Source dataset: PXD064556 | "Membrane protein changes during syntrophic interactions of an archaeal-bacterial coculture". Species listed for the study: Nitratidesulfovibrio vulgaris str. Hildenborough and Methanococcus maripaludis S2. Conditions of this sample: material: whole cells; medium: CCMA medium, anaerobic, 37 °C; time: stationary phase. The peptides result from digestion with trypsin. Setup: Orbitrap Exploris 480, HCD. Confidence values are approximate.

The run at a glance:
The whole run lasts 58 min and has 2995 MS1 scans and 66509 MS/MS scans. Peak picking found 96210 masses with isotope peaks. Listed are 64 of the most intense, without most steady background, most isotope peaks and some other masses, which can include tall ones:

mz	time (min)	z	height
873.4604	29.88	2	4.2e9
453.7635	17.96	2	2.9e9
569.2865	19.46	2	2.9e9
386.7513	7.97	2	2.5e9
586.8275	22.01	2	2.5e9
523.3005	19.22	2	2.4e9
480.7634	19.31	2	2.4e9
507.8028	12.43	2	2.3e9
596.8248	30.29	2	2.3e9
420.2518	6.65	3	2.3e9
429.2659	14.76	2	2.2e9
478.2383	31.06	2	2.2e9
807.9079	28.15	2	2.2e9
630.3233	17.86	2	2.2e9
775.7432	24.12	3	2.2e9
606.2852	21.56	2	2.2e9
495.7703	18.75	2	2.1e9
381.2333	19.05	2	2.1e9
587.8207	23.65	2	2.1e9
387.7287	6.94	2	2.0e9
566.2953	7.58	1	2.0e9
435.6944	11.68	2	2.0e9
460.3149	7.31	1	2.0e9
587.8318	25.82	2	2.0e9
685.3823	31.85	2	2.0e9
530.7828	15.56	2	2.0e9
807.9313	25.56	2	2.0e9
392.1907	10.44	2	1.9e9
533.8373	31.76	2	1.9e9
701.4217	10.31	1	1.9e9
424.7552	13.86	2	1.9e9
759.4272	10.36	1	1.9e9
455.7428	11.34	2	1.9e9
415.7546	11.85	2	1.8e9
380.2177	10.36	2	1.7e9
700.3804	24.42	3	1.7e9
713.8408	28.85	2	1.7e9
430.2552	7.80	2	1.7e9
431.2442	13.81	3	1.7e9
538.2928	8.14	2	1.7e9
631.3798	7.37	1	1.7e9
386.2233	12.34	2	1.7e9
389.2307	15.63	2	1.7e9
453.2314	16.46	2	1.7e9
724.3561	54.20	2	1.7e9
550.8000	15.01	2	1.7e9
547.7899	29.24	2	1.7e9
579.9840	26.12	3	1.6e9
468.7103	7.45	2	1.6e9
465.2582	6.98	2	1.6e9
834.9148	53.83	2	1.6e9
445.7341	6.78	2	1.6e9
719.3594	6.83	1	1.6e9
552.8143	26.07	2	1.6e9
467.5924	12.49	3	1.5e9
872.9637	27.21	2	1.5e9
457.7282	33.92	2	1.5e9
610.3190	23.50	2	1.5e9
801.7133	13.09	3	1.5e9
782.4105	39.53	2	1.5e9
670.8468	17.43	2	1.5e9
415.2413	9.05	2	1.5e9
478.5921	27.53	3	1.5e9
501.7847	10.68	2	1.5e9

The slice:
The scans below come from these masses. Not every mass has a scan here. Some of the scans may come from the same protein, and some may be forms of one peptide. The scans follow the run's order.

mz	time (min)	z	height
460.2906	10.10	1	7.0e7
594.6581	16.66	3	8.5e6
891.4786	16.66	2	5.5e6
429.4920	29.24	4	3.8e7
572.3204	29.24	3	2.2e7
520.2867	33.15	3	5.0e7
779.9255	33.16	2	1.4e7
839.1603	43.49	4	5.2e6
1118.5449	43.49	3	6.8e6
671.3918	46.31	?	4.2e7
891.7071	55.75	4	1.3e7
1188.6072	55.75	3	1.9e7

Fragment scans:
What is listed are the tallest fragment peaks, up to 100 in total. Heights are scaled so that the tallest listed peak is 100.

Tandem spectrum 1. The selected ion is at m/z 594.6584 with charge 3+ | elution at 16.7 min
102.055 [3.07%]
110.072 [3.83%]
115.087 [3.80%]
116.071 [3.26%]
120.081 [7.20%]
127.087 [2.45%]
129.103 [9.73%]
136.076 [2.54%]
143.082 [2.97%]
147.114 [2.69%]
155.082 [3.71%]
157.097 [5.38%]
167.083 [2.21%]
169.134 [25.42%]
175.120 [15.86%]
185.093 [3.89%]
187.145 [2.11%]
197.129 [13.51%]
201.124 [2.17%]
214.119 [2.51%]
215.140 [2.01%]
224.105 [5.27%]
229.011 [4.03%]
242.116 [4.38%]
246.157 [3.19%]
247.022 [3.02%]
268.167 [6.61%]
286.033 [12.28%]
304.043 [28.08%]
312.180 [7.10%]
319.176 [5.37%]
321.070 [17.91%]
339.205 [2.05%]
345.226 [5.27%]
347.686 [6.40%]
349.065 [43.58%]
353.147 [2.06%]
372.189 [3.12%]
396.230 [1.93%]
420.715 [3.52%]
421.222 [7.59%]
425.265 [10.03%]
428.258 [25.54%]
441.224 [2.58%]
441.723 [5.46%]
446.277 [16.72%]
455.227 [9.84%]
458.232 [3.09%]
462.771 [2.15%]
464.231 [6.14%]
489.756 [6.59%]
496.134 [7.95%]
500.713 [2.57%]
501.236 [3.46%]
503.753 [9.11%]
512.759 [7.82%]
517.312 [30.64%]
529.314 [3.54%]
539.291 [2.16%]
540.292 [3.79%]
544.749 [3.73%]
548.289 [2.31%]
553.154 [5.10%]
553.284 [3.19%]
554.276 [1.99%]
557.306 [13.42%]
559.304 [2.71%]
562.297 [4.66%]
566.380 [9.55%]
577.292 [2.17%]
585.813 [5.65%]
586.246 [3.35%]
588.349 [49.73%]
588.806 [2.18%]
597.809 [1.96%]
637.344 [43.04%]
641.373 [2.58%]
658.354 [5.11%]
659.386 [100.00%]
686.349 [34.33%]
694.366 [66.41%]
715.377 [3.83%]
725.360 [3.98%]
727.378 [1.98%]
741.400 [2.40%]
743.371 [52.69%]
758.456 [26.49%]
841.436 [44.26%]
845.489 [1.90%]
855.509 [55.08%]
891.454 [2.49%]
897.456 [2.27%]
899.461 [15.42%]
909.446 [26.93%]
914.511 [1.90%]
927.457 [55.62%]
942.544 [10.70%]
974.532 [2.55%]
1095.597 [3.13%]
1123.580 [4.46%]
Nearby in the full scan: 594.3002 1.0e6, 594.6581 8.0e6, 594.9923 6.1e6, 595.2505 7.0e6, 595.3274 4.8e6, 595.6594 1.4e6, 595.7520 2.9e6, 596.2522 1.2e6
Candidates, best first:
#1 ARETVEGPSPVAAATVAR - 99%
Protein: Sensory box protein (DVU_2590, Q728L3, Nitratidesulfovibrio vulgaris)
Matched peaks: 102.055 -> imm E, 115.087 -> internal AA-CO, 127.087 -> internal GP-CO, 143.082 -> internal AA, 155.082 -> internal GP, 157.097 -> internal PS-CO, 167.083 -> internal PS-H2O, 169.134 -> internal PV-CO, 175.120 -> y1, 185.093 -> internal PS, 197.129 -> internal PV, 201.124 -> internal TV, 214.119 -> internal AAA, 224.105 -> internal GPS-H2O, 242.116 -> internal GPS, 246.157 -> y2, 268.167 -> internal PVA, 339.205 -> internal PVAA, 345.226 -> y3, 372.189 -> b7^2, 420.715 -> b8^2, 428.258 -> y9^2, 446.277 -> y4, 455.227 -> b9-H2O^2, 462.771 -> y10-H2O^2, 464.231 -> b9^2, 503.753 -> b10-H2O^2, 512.759 -> b10^2, 517.312 -> y5, 529.314 -> a5, 539.291 -> b5-H2O, 553.284 -> b11-H2O^2, 557.306 -> b5, 562.297 -> b11^2, 588.349 -> y6, 588.806 -> b12-H2O^2, 597.809 -> b12^2, 641.373 -> y7-H2O, 658.354 -> a6, 659.386 -> y7, 686.349 -> b6, 715.377 -> a7, 725.360 -> b7-H2O, 743.371 -> b7, 758.456 -> y8, 855.509 -> y9, 899.461 -> a9, 909.446 -> b9-H2O, 927.457 -> b9, 942.544 -> y10, 1123.580 -> b11

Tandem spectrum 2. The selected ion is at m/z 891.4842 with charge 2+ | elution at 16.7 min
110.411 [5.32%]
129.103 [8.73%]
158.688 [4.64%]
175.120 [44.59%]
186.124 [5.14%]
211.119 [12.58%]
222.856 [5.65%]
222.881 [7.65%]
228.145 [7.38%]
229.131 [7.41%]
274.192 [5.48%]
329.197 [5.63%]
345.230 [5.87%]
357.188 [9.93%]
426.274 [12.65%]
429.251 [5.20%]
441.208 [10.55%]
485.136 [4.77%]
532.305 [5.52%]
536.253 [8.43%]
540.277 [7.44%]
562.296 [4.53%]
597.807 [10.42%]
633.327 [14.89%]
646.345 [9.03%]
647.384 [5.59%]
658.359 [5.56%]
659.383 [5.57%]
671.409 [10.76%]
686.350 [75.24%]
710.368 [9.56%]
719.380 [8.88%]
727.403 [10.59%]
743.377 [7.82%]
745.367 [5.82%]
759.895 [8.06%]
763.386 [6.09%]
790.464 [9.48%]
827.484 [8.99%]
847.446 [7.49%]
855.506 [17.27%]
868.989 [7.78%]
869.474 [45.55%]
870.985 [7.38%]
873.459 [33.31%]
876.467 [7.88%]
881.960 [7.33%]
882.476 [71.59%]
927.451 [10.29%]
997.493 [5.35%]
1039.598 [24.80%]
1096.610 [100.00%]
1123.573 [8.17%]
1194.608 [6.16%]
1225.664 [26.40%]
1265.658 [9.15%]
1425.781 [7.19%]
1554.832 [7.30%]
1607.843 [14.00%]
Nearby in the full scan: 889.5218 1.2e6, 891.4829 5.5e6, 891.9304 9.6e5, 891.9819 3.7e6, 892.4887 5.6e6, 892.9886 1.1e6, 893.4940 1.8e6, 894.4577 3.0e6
Same neutral mass as scan 1, at another charge and at about the same time. The peaks in common include that scan's b9, b11, b11^2, b12^2, y1, y3, y7 and y9.
Candidates, best first:
#1 ARETVEGPSPVAAATVAR - 99%
Protein: Sensory box protein (DVU_2590, Q728L3, Nitratidesulfovibrio vulgaris)
Matched peaks: 175.120 -> y1, 211.119 -> b2-NH3, 228.145 -> b2, 229.131 -> y2-NH3, 329.197 -> a3, 345.230 -> y3, 357.188 -> b3, 429.251 -> y4-NH3, 441.208 -> b4-NH3, 540.277 -> b5-NH3, 562.296 -> b11^2, 597.807 -> b12^2, 633.327 -> b13^2, 658.359 -> a6, 659.383 -> y7, 686.350 -> b6, 710.368 -> b15-H2O^2, 719.380 -> b15^2, 743.377 -> b7, 759.895 -> b16-H2O^2, 847.446 -> y17-NH3^2, 855.506 -> y9, 882.476 -> prec-H2O^2, 927.451 -> b9, 1039.598 -> y11, 1096.610 -> y12, 1123.573 -> b11, 1194.608 -> b12, 1225.664 -> y13, 1265.658 -> b13, 1425.781 -> y15, 1554.832 -> y16, 1607.843 -> b17

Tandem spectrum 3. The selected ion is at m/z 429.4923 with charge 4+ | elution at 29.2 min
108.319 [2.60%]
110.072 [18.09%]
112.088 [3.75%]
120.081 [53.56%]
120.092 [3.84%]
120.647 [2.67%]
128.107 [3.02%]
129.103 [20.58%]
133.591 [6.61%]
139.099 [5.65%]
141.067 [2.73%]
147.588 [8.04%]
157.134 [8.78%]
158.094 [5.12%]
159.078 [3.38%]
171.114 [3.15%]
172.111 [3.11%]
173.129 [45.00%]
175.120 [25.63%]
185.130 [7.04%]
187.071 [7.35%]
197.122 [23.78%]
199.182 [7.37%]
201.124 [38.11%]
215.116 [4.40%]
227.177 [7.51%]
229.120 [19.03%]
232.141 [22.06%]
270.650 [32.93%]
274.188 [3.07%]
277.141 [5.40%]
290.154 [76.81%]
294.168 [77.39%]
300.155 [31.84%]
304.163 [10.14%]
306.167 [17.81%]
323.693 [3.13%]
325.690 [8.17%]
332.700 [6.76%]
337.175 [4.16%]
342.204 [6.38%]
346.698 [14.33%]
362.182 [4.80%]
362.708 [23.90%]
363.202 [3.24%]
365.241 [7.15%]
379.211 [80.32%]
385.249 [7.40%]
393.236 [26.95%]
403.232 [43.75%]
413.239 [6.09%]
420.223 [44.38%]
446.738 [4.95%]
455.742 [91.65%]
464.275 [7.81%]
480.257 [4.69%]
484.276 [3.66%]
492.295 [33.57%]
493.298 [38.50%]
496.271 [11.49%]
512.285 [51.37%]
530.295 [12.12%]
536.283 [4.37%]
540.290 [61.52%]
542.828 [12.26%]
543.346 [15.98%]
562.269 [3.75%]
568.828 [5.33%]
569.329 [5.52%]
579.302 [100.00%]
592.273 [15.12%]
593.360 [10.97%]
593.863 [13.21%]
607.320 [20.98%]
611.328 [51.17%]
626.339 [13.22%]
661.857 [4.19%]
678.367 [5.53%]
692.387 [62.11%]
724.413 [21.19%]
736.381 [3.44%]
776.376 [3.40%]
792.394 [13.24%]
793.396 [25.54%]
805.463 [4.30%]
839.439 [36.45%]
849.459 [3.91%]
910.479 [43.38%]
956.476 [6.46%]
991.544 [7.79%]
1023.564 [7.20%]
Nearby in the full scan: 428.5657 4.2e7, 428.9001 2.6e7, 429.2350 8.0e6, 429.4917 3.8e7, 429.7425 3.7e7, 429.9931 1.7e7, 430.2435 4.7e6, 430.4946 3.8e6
Candidates, best first:
#1 RHVADLLADLAHVER - 99%
Protein: Sensory box protein (DVU_2590, Q728L3, Nitratidesulfovibrio vulgaris)
Matched peaks: 110.072 -> imm H, 112.088 -> imm R-NH3, 147.588 -> b2^2, 157.134 -> internal LA-CO, 158.094 -> y1-NH3, 159.078 -> internal AD-CO, 171.114 -> internal VA, 175.120 -> y1, 185.130 -> internal LA, 187.071 -> internal AD, 197.122 -> b3^2, 199.182 -> internal LL-CO, 227.177 -> internal LL, 229.120 -> internal DL, 270.650 -> y4^2, 277.141 -> b2-NH3, 290.154 -> b5^2, 294.168 -> b2, 300.155 -> internal ADL, 304.163 -> y2, 306.167 -> y5^2, 342.204 -> internal DLL, 346.698 -> b6^2, 362.708 -> y6^2, 365.241 -> a3, 393.236 -> b3, 403.232 -> y3, 413.239 -> internal ADLL, 420.223 -> y7^2, 446.738 -> y8-H2O^2, 455.742 -> y8^2, 464.275 -> b4, 496.271 -> b9^2, 512.285 -> y9^2, 540.290 -> y4, 568.828 -> y10^2, 569.329 -> y10^2 13C, 579.302 -> b5, 611.328 -> y5, 626.339 -> y11^2, 661.857 -> y12^2, 692.387 -> b6, 724.413 -> y6, 839.439 -> y7, 910.479 -> y8, 991.544 -> b9, 1023.564 -> y9
Probable co-eluting peptide: SLKSNFDIFGR (3+, m/z 428.57): 201.124 -> b2, 232.141 -> y2, 379.211 -> y3, 492.295 -> y4, 530.295 -> b5, 607.320 -> y5, 792.394 -> b7

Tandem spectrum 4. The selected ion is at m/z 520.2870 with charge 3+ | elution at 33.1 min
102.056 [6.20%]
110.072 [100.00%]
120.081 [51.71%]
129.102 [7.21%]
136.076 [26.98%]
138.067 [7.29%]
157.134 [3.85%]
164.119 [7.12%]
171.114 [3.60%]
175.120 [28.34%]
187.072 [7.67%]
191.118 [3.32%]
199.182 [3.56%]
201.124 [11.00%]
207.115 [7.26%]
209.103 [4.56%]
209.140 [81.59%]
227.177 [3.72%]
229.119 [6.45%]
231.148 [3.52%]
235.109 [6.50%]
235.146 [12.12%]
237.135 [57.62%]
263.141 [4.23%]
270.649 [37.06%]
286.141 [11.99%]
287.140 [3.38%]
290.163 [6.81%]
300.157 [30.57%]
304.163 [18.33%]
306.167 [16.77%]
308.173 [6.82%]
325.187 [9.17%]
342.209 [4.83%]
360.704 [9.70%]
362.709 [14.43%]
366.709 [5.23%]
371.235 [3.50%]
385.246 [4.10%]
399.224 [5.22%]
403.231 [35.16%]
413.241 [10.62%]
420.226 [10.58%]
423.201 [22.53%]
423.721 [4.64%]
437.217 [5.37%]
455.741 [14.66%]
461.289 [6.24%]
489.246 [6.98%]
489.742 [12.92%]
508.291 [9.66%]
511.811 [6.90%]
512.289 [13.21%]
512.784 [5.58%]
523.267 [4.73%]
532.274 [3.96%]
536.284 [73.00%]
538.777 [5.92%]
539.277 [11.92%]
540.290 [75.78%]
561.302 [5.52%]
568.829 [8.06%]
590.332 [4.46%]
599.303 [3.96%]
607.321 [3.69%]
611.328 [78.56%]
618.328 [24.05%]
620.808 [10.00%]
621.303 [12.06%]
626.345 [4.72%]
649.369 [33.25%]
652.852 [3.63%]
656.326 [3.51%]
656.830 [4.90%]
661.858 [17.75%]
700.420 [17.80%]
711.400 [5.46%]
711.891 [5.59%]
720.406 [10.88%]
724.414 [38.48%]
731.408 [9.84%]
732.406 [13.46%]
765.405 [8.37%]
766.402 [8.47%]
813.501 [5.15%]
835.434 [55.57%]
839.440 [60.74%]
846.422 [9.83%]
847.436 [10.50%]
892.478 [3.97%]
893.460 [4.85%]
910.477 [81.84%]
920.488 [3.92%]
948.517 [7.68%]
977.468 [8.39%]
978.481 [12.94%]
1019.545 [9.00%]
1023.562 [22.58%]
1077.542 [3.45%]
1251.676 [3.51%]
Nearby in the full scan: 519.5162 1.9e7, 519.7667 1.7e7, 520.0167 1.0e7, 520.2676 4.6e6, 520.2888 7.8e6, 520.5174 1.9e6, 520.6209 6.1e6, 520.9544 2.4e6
Against scan 3, this peptide measures about 156.10 Da lighter. The peaks in common include that scan's y7^2, y8, y8^2, y9, y9^2, y10^2, y11^2 and y12^2. Shifted by that mass: scan 3's b3 to 237.135 (b2 here), b4 to 308.173 (b3 here), b5 to 423.201 (b4 here), b6 to 536.284 (b5 here), b9 to 835.434 (b8 here).
Candidates, best first:
#1 HVADLLADLAHVER - 99%
Protein: Sensory box protein (DVU_2590, Q728L3, Nitratidesulfovibrio vulgaris)
Matched peaks: 102.056 -> imm E, 110.072 -> imm H, 171.114 -> internal VA, 175.120 -> y1, 187.072 -> internal AD, 199.182 -> internal LL-CO, 201.124 -> internal DL-CO, 209.103 -> internal AH, 209.140 -> a2, 227.177 -> internal LL, 229.119 -> internal DL, 237.135 -> b2, 270.649 -> y4^2, 286.141 -> internal VAD, 290.163 -> b3-H2O, 300.157 -> internal ADL, 304.163 -> y2, 306.167 -> y5^2, 308.173 -> b3, 325.187 -> b6^2, 360.704 -> b7^2, 362.709 -> y6^2, 399.224 -> internal VADL, 403.231 -> y3, 413.241 -> internal ADLL, 420.226 -> y7^2, 423.201 -> b4, 437.217 -> internal DLAH, 455.741 -> y8^2, 508.291 -> a5, 512.289 -> y9^2, 523.267 -> y4-NH3, 536.284 -> b5, 540.290 -> y4, 568.829 -> y10^2, 611.328 -> y5, 626.345 -> y11^2, 649.369 -> b6, 652.852 -> y12-H2O^2, 661.858 -> y12^2, 711.400 -> y13^2, 720.406 -> b7, 724.414 -> y6, 835.434 -> b8, 839.440 -> y7, 910.477 -> y8, 948.517 -> b9, 1023.562 -> y9, 1251.676 -> y11

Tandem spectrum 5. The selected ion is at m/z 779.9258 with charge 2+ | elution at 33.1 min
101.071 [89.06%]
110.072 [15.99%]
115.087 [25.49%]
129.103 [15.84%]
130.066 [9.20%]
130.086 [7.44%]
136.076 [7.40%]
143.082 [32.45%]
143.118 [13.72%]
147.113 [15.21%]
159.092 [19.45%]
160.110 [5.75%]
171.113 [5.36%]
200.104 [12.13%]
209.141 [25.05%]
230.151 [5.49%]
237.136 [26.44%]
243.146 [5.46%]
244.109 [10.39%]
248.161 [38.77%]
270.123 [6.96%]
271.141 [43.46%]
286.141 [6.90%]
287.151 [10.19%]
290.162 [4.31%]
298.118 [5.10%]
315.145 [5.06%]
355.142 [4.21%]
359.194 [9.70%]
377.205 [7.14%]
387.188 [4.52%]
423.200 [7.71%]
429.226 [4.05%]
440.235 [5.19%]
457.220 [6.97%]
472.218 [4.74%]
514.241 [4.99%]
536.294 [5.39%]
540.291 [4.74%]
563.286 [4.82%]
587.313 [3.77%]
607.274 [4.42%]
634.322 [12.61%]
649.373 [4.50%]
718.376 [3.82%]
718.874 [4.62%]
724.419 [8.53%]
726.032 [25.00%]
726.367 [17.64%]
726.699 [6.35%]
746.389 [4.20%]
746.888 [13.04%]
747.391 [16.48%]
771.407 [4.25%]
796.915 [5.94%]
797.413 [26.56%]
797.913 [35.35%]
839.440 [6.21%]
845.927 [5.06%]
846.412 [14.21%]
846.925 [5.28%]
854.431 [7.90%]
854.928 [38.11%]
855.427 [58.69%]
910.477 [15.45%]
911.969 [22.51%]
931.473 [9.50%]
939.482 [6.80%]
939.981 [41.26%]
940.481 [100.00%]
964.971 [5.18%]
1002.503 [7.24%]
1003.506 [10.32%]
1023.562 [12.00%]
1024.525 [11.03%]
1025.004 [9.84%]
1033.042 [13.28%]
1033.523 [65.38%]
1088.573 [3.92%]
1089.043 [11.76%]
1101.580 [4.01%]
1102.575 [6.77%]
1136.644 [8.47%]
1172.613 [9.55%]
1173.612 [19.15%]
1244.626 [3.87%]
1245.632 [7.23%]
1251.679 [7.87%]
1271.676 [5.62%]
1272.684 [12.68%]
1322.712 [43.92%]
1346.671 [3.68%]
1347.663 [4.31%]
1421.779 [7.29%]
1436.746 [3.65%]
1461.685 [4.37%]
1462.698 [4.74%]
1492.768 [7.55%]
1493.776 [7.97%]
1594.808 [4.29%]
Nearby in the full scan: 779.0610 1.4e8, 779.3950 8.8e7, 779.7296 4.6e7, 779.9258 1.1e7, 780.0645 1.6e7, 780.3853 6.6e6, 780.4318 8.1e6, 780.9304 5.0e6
The same neutral mass as scan 4, in a different charge state and at about the same time. Recurring here: scan 4's b4, b6, y4, y6, y7, y8, y9 and y11.
Candidates, best first:
#1 HVADLLADLAHVER - 90%
Protein: Sensory box protein (DVU_2590, Q728L3, Nitratidesulfovibrio vulgaris)
Matched peaks: 110.072 -> imm H, 209.141 -> a2, 237.136 -> b2, 290.162 -> b3-H2O, 423.200 -> b4, 540.291 -> y4, 649.373 -> b6, 724.419 -> y6, 771.407 -> prec-NH3^2, 839.440 -> y7, 910.477 -> y8, 1023.562 -> y9, 1136.644 -> y10, 1251.679 -> y11, 1322.712 -> y12, 1421.779 -> y13
Probable co-eluting peptide: AAQWGIDTGYVAVRPDAWETK (3+, m/z 778.73): 143.082 -> b2, 147.113 -> y1, 248.161 -> y2, 271.141 -> b3, 377.205 -> y3, 457.220 -> b4, 514.241 -> b5, 563.286 -> y4, 634.322 -> y5, 1002.503 -> y8, 1101.580 -> y9, 1172.613 -> y10, 1271.676 -> y11

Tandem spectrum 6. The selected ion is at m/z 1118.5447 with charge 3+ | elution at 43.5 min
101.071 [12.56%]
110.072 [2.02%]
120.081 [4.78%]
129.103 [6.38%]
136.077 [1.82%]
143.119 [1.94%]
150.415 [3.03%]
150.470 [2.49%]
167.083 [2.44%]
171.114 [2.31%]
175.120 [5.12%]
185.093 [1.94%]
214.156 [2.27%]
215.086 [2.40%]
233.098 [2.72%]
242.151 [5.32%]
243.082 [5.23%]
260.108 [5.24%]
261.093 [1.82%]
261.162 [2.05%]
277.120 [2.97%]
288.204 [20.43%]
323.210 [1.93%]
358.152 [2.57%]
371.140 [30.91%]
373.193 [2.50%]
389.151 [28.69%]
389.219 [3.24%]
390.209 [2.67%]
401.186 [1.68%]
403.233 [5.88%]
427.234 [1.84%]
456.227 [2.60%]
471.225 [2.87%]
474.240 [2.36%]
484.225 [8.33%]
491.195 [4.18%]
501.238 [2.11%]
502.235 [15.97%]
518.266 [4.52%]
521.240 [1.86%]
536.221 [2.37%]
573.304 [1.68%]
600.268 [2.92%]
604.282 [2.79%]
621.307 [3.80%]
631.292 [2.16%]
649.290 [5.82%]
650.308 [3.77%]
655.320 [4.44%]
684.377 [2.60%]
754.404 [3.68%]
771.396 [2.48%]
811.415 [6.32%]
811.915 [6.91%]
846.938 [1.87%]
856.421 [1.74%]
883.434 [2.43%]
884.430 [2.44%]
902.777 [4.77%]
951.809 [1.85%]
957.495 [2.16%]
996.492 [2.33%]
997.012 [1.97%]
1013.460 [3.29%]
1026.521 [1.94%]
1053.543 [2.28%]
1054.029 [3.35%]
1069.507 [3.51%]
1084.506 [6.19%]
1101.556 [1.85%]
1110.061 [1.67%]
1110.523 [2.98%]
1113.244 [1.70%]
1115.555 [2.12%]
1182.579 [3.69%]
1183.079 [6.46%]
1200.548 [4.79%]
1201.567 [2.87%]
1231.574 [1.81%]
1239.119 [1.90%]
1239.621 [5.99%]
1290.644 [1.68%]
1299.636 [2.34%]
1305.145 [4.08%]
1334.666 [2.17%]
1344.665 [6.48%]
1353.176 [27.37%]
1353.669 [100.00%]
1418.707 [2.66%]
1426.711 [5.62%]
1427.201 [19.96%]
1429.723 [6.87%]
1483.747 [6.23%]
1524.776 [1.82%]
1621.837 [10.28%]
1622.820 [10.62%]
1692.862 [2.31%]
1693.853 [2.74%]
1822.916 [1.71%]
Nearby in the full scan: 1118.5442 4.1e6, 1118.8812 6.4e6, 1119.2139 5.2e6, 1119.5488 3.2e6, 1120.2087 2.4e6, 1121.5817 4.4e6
Candidates, best first:
#1 EMQLFPMLEENGIEAPPKVMWEVHDDIR - 99%
Protein: Sensory box protein (DVU_2590, Q728L3, Nitratidesulfovibrio vulgaris)
Matched peaks: 101.071 -> imm Q, 110.072 -> imm H, 120.081 -> imm F, 143.119 -> internal GI-CO, 171.114 -> internal GI, 175.120 -> y1, 214.156 -> internal QL-CO, 233.098 -> a2, 242.151 -> internal QL, 243.082 -> b2-H2O, 260.108 -> internal MQ, 261.093 -> b2, 261.162 -> internal LF, 288.204 -> y2, 323.210 -> internal PPK, 371.140 -> b3-H2O, 373.193 -> internal MQL, 389.151 -> b3, 389.219 -> internal QLF, 403.233 -> y3, 474.240 -> a4, 484.225 -> b4-H2O, 501.238 -> y4-NH3, 502.235 -> b4, 518.266 -> y4, 631.292 -> b5-H2O, 650.308 -> y10^2, 655.320 -> y5, 754.404 -> y6, 771.396 -> internal PKVMWE, 811.415 -> y13^2, 811.915 -> y13^2 13C, 846.938 -> y14^2, 883.434 -> y7, 884.430 -> y7 13C, 996.492 -> y17^2, 1053.543 -> y18^2, 1069.507 -> y8, 1182.579 -> y20^2, 1183.079 -> y20^2 13C, 1200.548 -> y9, 1239.119 -> y21^2, 1299.636 -> y10, 1344.665 -> y23-NH3^2, 1353.176 -> y23^2, 1418.707 -> b24^2, 1426.711 -> y24^2, 1524.776 -> y12, 1621.837 -> y13, 1692.862 -> y14, 1693.853 -> y14 13C

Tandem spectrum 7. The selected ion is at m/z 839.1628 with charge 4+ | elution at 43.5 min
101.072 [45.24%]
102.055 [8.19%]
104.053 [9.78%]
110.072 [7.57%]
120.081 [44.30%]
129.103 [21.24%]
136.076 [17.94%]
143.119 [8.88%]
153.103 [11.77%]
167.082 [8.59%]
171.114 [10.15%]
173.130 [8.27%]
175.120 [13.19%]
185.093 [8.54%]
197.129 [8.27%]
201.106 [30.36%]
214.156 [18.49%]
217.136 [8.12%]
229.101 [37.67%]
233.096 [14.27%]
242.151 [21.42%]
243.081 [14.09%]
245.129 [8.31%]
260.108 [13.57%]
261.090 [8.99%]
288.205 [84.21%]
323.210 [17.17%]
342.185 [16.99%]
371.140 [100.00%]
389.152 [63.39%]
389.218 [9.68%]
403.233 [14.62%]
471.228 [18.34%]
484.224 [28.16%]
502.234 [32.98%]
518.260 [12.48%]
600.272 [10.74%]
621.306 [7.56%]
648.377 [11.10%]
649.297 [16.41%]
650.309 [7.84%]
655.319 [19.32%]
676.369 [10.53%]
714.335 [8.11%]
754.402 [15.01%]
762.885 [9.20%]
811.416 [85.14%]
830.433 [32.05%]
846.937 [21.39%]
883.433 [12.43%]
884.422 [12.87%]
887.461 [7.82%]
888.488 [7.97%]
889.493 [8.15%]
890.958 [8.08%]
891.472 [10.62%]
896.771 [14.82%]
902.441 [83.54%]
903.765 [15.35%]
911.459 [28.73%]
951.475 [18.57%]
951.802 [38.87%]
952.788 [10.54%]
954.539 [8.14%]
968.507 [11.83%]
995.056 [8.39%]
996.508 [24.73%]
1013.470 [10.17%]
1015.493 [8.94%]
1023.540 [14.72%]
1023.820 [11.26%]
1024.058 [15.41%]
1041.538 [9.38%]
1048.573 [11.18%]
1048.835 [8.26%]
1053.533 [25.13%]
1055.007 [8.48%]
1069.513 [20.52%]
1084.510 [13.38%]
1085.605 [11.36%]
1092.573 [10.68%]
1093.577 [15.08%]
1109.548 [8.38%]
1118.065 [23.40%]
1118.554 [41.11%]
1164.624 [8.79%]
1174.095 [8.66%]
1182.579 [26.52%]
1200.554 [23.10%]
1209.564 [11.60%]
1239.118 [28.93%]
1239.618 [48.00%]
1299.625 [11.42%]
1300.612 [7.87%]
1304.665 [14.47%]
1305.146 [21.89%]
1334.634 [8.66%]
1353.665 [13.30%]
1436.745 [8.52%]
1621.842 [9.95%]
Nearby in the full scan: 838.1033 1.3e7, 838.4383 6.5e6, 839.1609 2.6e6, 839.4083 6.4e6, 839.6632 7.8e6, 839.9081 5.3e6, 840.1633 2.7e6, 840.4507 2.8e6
Same neutral mass as scan 6, at another charge and at about the same time. The peaks in common include that scan's y10^2, y13, y13^2, y14^2, y17^2, y18^2, y20^2 and y21^2.
Candidates, best first:
#1 EMQLFPMLEENGIEAPPKVMWEVHDDIR - 99%
Protein: Sensory box protein (DVU_2590, Q728L3, Nitratidesulfovibrio vulgaris)
Matched peaks: 101.072 -> imm Q, 102.055 -> a1, 104.053 -> imm M, 110.072 -> imm H, 120.081 -> imm F, 143.119 -> internal GI-CO, 171.114 -> internal GI, 175.120 -> y1, 201.106 -> internal PM-CO, 214.156 -> internal QL-CO, 217.136 -> internal FP-CO, 229.101 -> internal PM, 233.096 -> a2, 242.151 -> internal QL, 243.081 -> b2-H2O, 245.129 -> internal FP, 260.108 -> internal MQ, 261.090 -> b2, 288.205 -> y2, 323.210 -> internal PPK, 342.185 -> internal PML, 371.140 -> b3-H2O, 389.152 -> b3, 389.218 -> internal QLF, 403.233 -> y3, 471.228 -> internal PMLE, 484.224 -> b4-H2O, 502.234 -> b4, 518.260 -> y4, 600.272 -> internal PMLEE, 621.306 -> a5, 649.297 -> b5, 650.309 -> y10^2, 655.319 -> y5, 762.885 -> y12^2, 811.416 -> y13^2, 846.937 -> y14^2, 883.433 -> y7, 902.441 -> y23^3, 911.459 -> y15^2, 951.475 -> y24^3, 951.802 -> y24^3 13C, 996.508 -> y17^2, 1053.533 -> y18^2, 1069.513 -> y8, 1109.548 -> y19-NH3^2, 1118.065 -> y19^2, 1182.579 -> y20^2, 1200.554 -> y9, 1239.118 -> y21^2, 1239.618 -> y21^2 13C, 1299.625 -> y10, 1300.612 -> b22^2, 1621.842 -> y13

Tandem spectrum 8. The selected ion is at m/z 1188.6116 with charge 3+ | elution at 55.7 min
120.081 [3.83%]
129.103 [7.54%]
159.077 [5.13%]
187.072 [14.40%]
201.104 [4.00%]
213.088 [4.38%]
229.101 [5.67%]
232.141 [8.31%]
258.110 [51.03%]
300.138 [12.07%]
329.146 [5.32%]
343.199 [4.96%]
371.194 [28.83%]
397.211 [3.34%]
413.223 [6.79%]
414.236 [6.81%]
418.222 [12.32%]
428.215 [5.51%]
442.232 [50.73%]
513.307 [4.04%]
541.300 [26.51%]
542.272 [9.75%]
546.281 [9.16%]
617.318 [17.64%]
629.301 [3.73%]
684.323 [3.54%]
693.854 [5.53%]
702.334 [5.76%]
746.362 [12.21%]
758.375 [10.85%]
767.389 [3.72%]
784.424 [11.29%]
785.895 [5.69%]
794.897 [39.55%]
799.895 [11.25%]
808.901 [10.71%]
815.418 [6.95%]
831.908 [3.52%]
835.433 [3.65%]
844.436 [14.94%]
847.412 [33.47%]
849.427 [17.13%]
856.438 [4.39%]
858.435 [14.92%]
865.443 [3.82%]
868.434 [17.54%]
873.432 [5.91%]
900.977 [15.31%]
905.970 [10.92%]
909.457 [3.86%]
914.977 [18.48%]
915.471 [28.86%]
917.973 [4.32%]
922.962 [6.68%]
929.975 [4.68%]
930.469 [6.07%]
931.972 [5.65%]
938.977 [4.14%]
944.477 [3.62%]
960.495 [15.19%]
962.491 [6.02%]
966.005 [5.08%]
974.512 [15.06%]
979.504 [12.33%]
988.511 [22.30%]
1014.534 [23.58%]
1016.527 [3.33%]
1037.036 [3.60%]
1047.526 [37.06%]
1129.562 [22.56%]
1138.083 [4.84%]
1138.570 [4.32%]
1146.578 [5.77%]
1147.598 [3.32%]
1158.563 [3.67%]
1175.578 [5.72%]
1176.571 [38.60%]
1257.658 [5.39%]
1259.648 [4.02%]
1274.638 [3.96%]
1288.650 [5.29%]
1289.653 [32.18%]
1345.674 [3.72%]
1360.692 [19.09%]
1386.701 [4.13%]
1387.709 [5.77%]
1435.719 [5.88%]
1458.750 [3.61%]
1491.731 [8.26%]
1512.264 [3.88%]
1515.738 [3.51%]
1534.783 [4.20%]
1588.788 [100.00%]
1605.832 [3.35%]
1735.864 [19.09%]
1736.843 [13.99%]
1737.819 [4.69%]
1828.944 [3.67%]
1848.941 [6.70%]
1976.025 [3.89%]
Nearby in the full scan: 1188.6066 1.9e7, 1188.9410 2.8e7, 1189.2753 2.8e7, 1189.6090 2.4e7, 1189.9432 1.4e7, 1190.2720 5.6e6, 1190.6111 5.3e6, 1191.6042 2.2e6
Candidates, best first:
#1 DAALAVKDMVDKEETVLFPMALESLTEAQWGR - 99%
Protein: Sensory box protein (DVU_2590, Q728L3, Nitratidesulfovibrio vulgaris)
Matched peaks: 120.081 -> imm F, 159.077 -> a2, 187.072 -> b2, 201.104 -> internal PM-CO, 229.101 -> internal PM, 232.141 -> y2, 258.110 -> b3, 300.138 -> internal PMA, 329.146 -> internal EAQ, 343.199 -> a4, 371.194 -> b4, 413.223 -> internal PMAL, 414.236 -> a5, 418.222 -> y3, 442.232 -> b5, 513.307 -> a6, 541.300 -> b6, 546.281 -> y4, 617.318 -> y5, 629.301 -> internal PMALES, 693.854 -> b13^2, 746.362 -> y6, 758.375 -> b14^2, 784.424 -> b8, 785.895 -> y14-H2O^2, 794.897 -> y14^2, 799.895 -> b15-H2O^2, 808.901 -> b15^2, 847.412 -> y7, 849.427 -> b16-H2O^2, 858.435 -> b16^2, 868.434 -> y15^2, 905.970 -> b17-H2O^2, 914.977 -> b17^2, 915.471 -> b9, 960.495 -> y8, 974.512 -> y17^2, 979.504 -> b18-H2O^2, 988.511 -> b18^2, 1014.534 -> b10, 1016.527 -> y18-NH3^2, 1037.036 -> b19^2, 1047.526 -> y9, 1129.562 -> b11, 1138.083 -> b21^2, 1158.563 -> y10-H2O, 1176.571 -> y10, 1257.658 -> b12, 1289.653 -> y11, 1360.692 -> y12, 1386.701 -> b13, 1387.709 -> b13 13C, 1491.731 -> y13, 1512.264 -> y26^2, 1515.738 -> b14, 1588.788 -> y14, 1735.864 -> y15, 1828.944 -> b17, 1848.941 -> y16, 1976.025 -> b18

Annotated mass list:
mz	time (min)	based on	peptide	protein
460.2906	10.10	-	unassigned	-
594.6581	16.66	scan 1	ARETVEGPSPVAAATVAR	Sensory box protein (Q728L3)
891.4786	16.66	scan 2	ARETVEGPSPVAAATVAR	Sensory box protein (Q728L3)
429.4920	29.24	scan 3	RHVADLLADLAHVER	Sensory box protein (Q728L3)
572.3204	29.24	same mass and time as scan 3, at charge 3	RHVADLLADLAHVER	Sensory box protein (Q728L3)
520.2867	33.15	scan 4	HVADLLADLAHVER	Sensory box protein (Q728L3)
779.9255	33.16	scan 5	HVADLLADLAHVER	Sensory box protein (Q728L3)
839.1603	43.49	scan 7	EMQLFPMLEENGIEAPPKVMWEVHDDIR	Sensory box protein (Q728L3)
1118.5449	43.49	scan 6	EMQLFPMLEENGIEAPPKVMWEVHDDIR	Sensory box protein (Q728L3)
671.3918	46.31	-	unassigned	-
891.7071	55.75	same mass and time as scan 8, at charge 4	DAALAVKDMVDKEETVLFPMALESLTEAQWGR	Sensory box protein (Q728L3)
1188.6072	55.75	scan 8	DAALAVKDMVDKEETVLFPMALESLTEAQWGR	Sensory box protein (Q728L3)

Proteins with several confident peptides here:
- Scans 1, 2, 3, 4, 5, 6, 7 and 8: 5 peptides of Sensory box protein (DVU_2590, Q728L3, Nitratidesulfovibrio vulgaris). These scans cover residues 244-258, 264-291 and 297-346 of its 521 residues.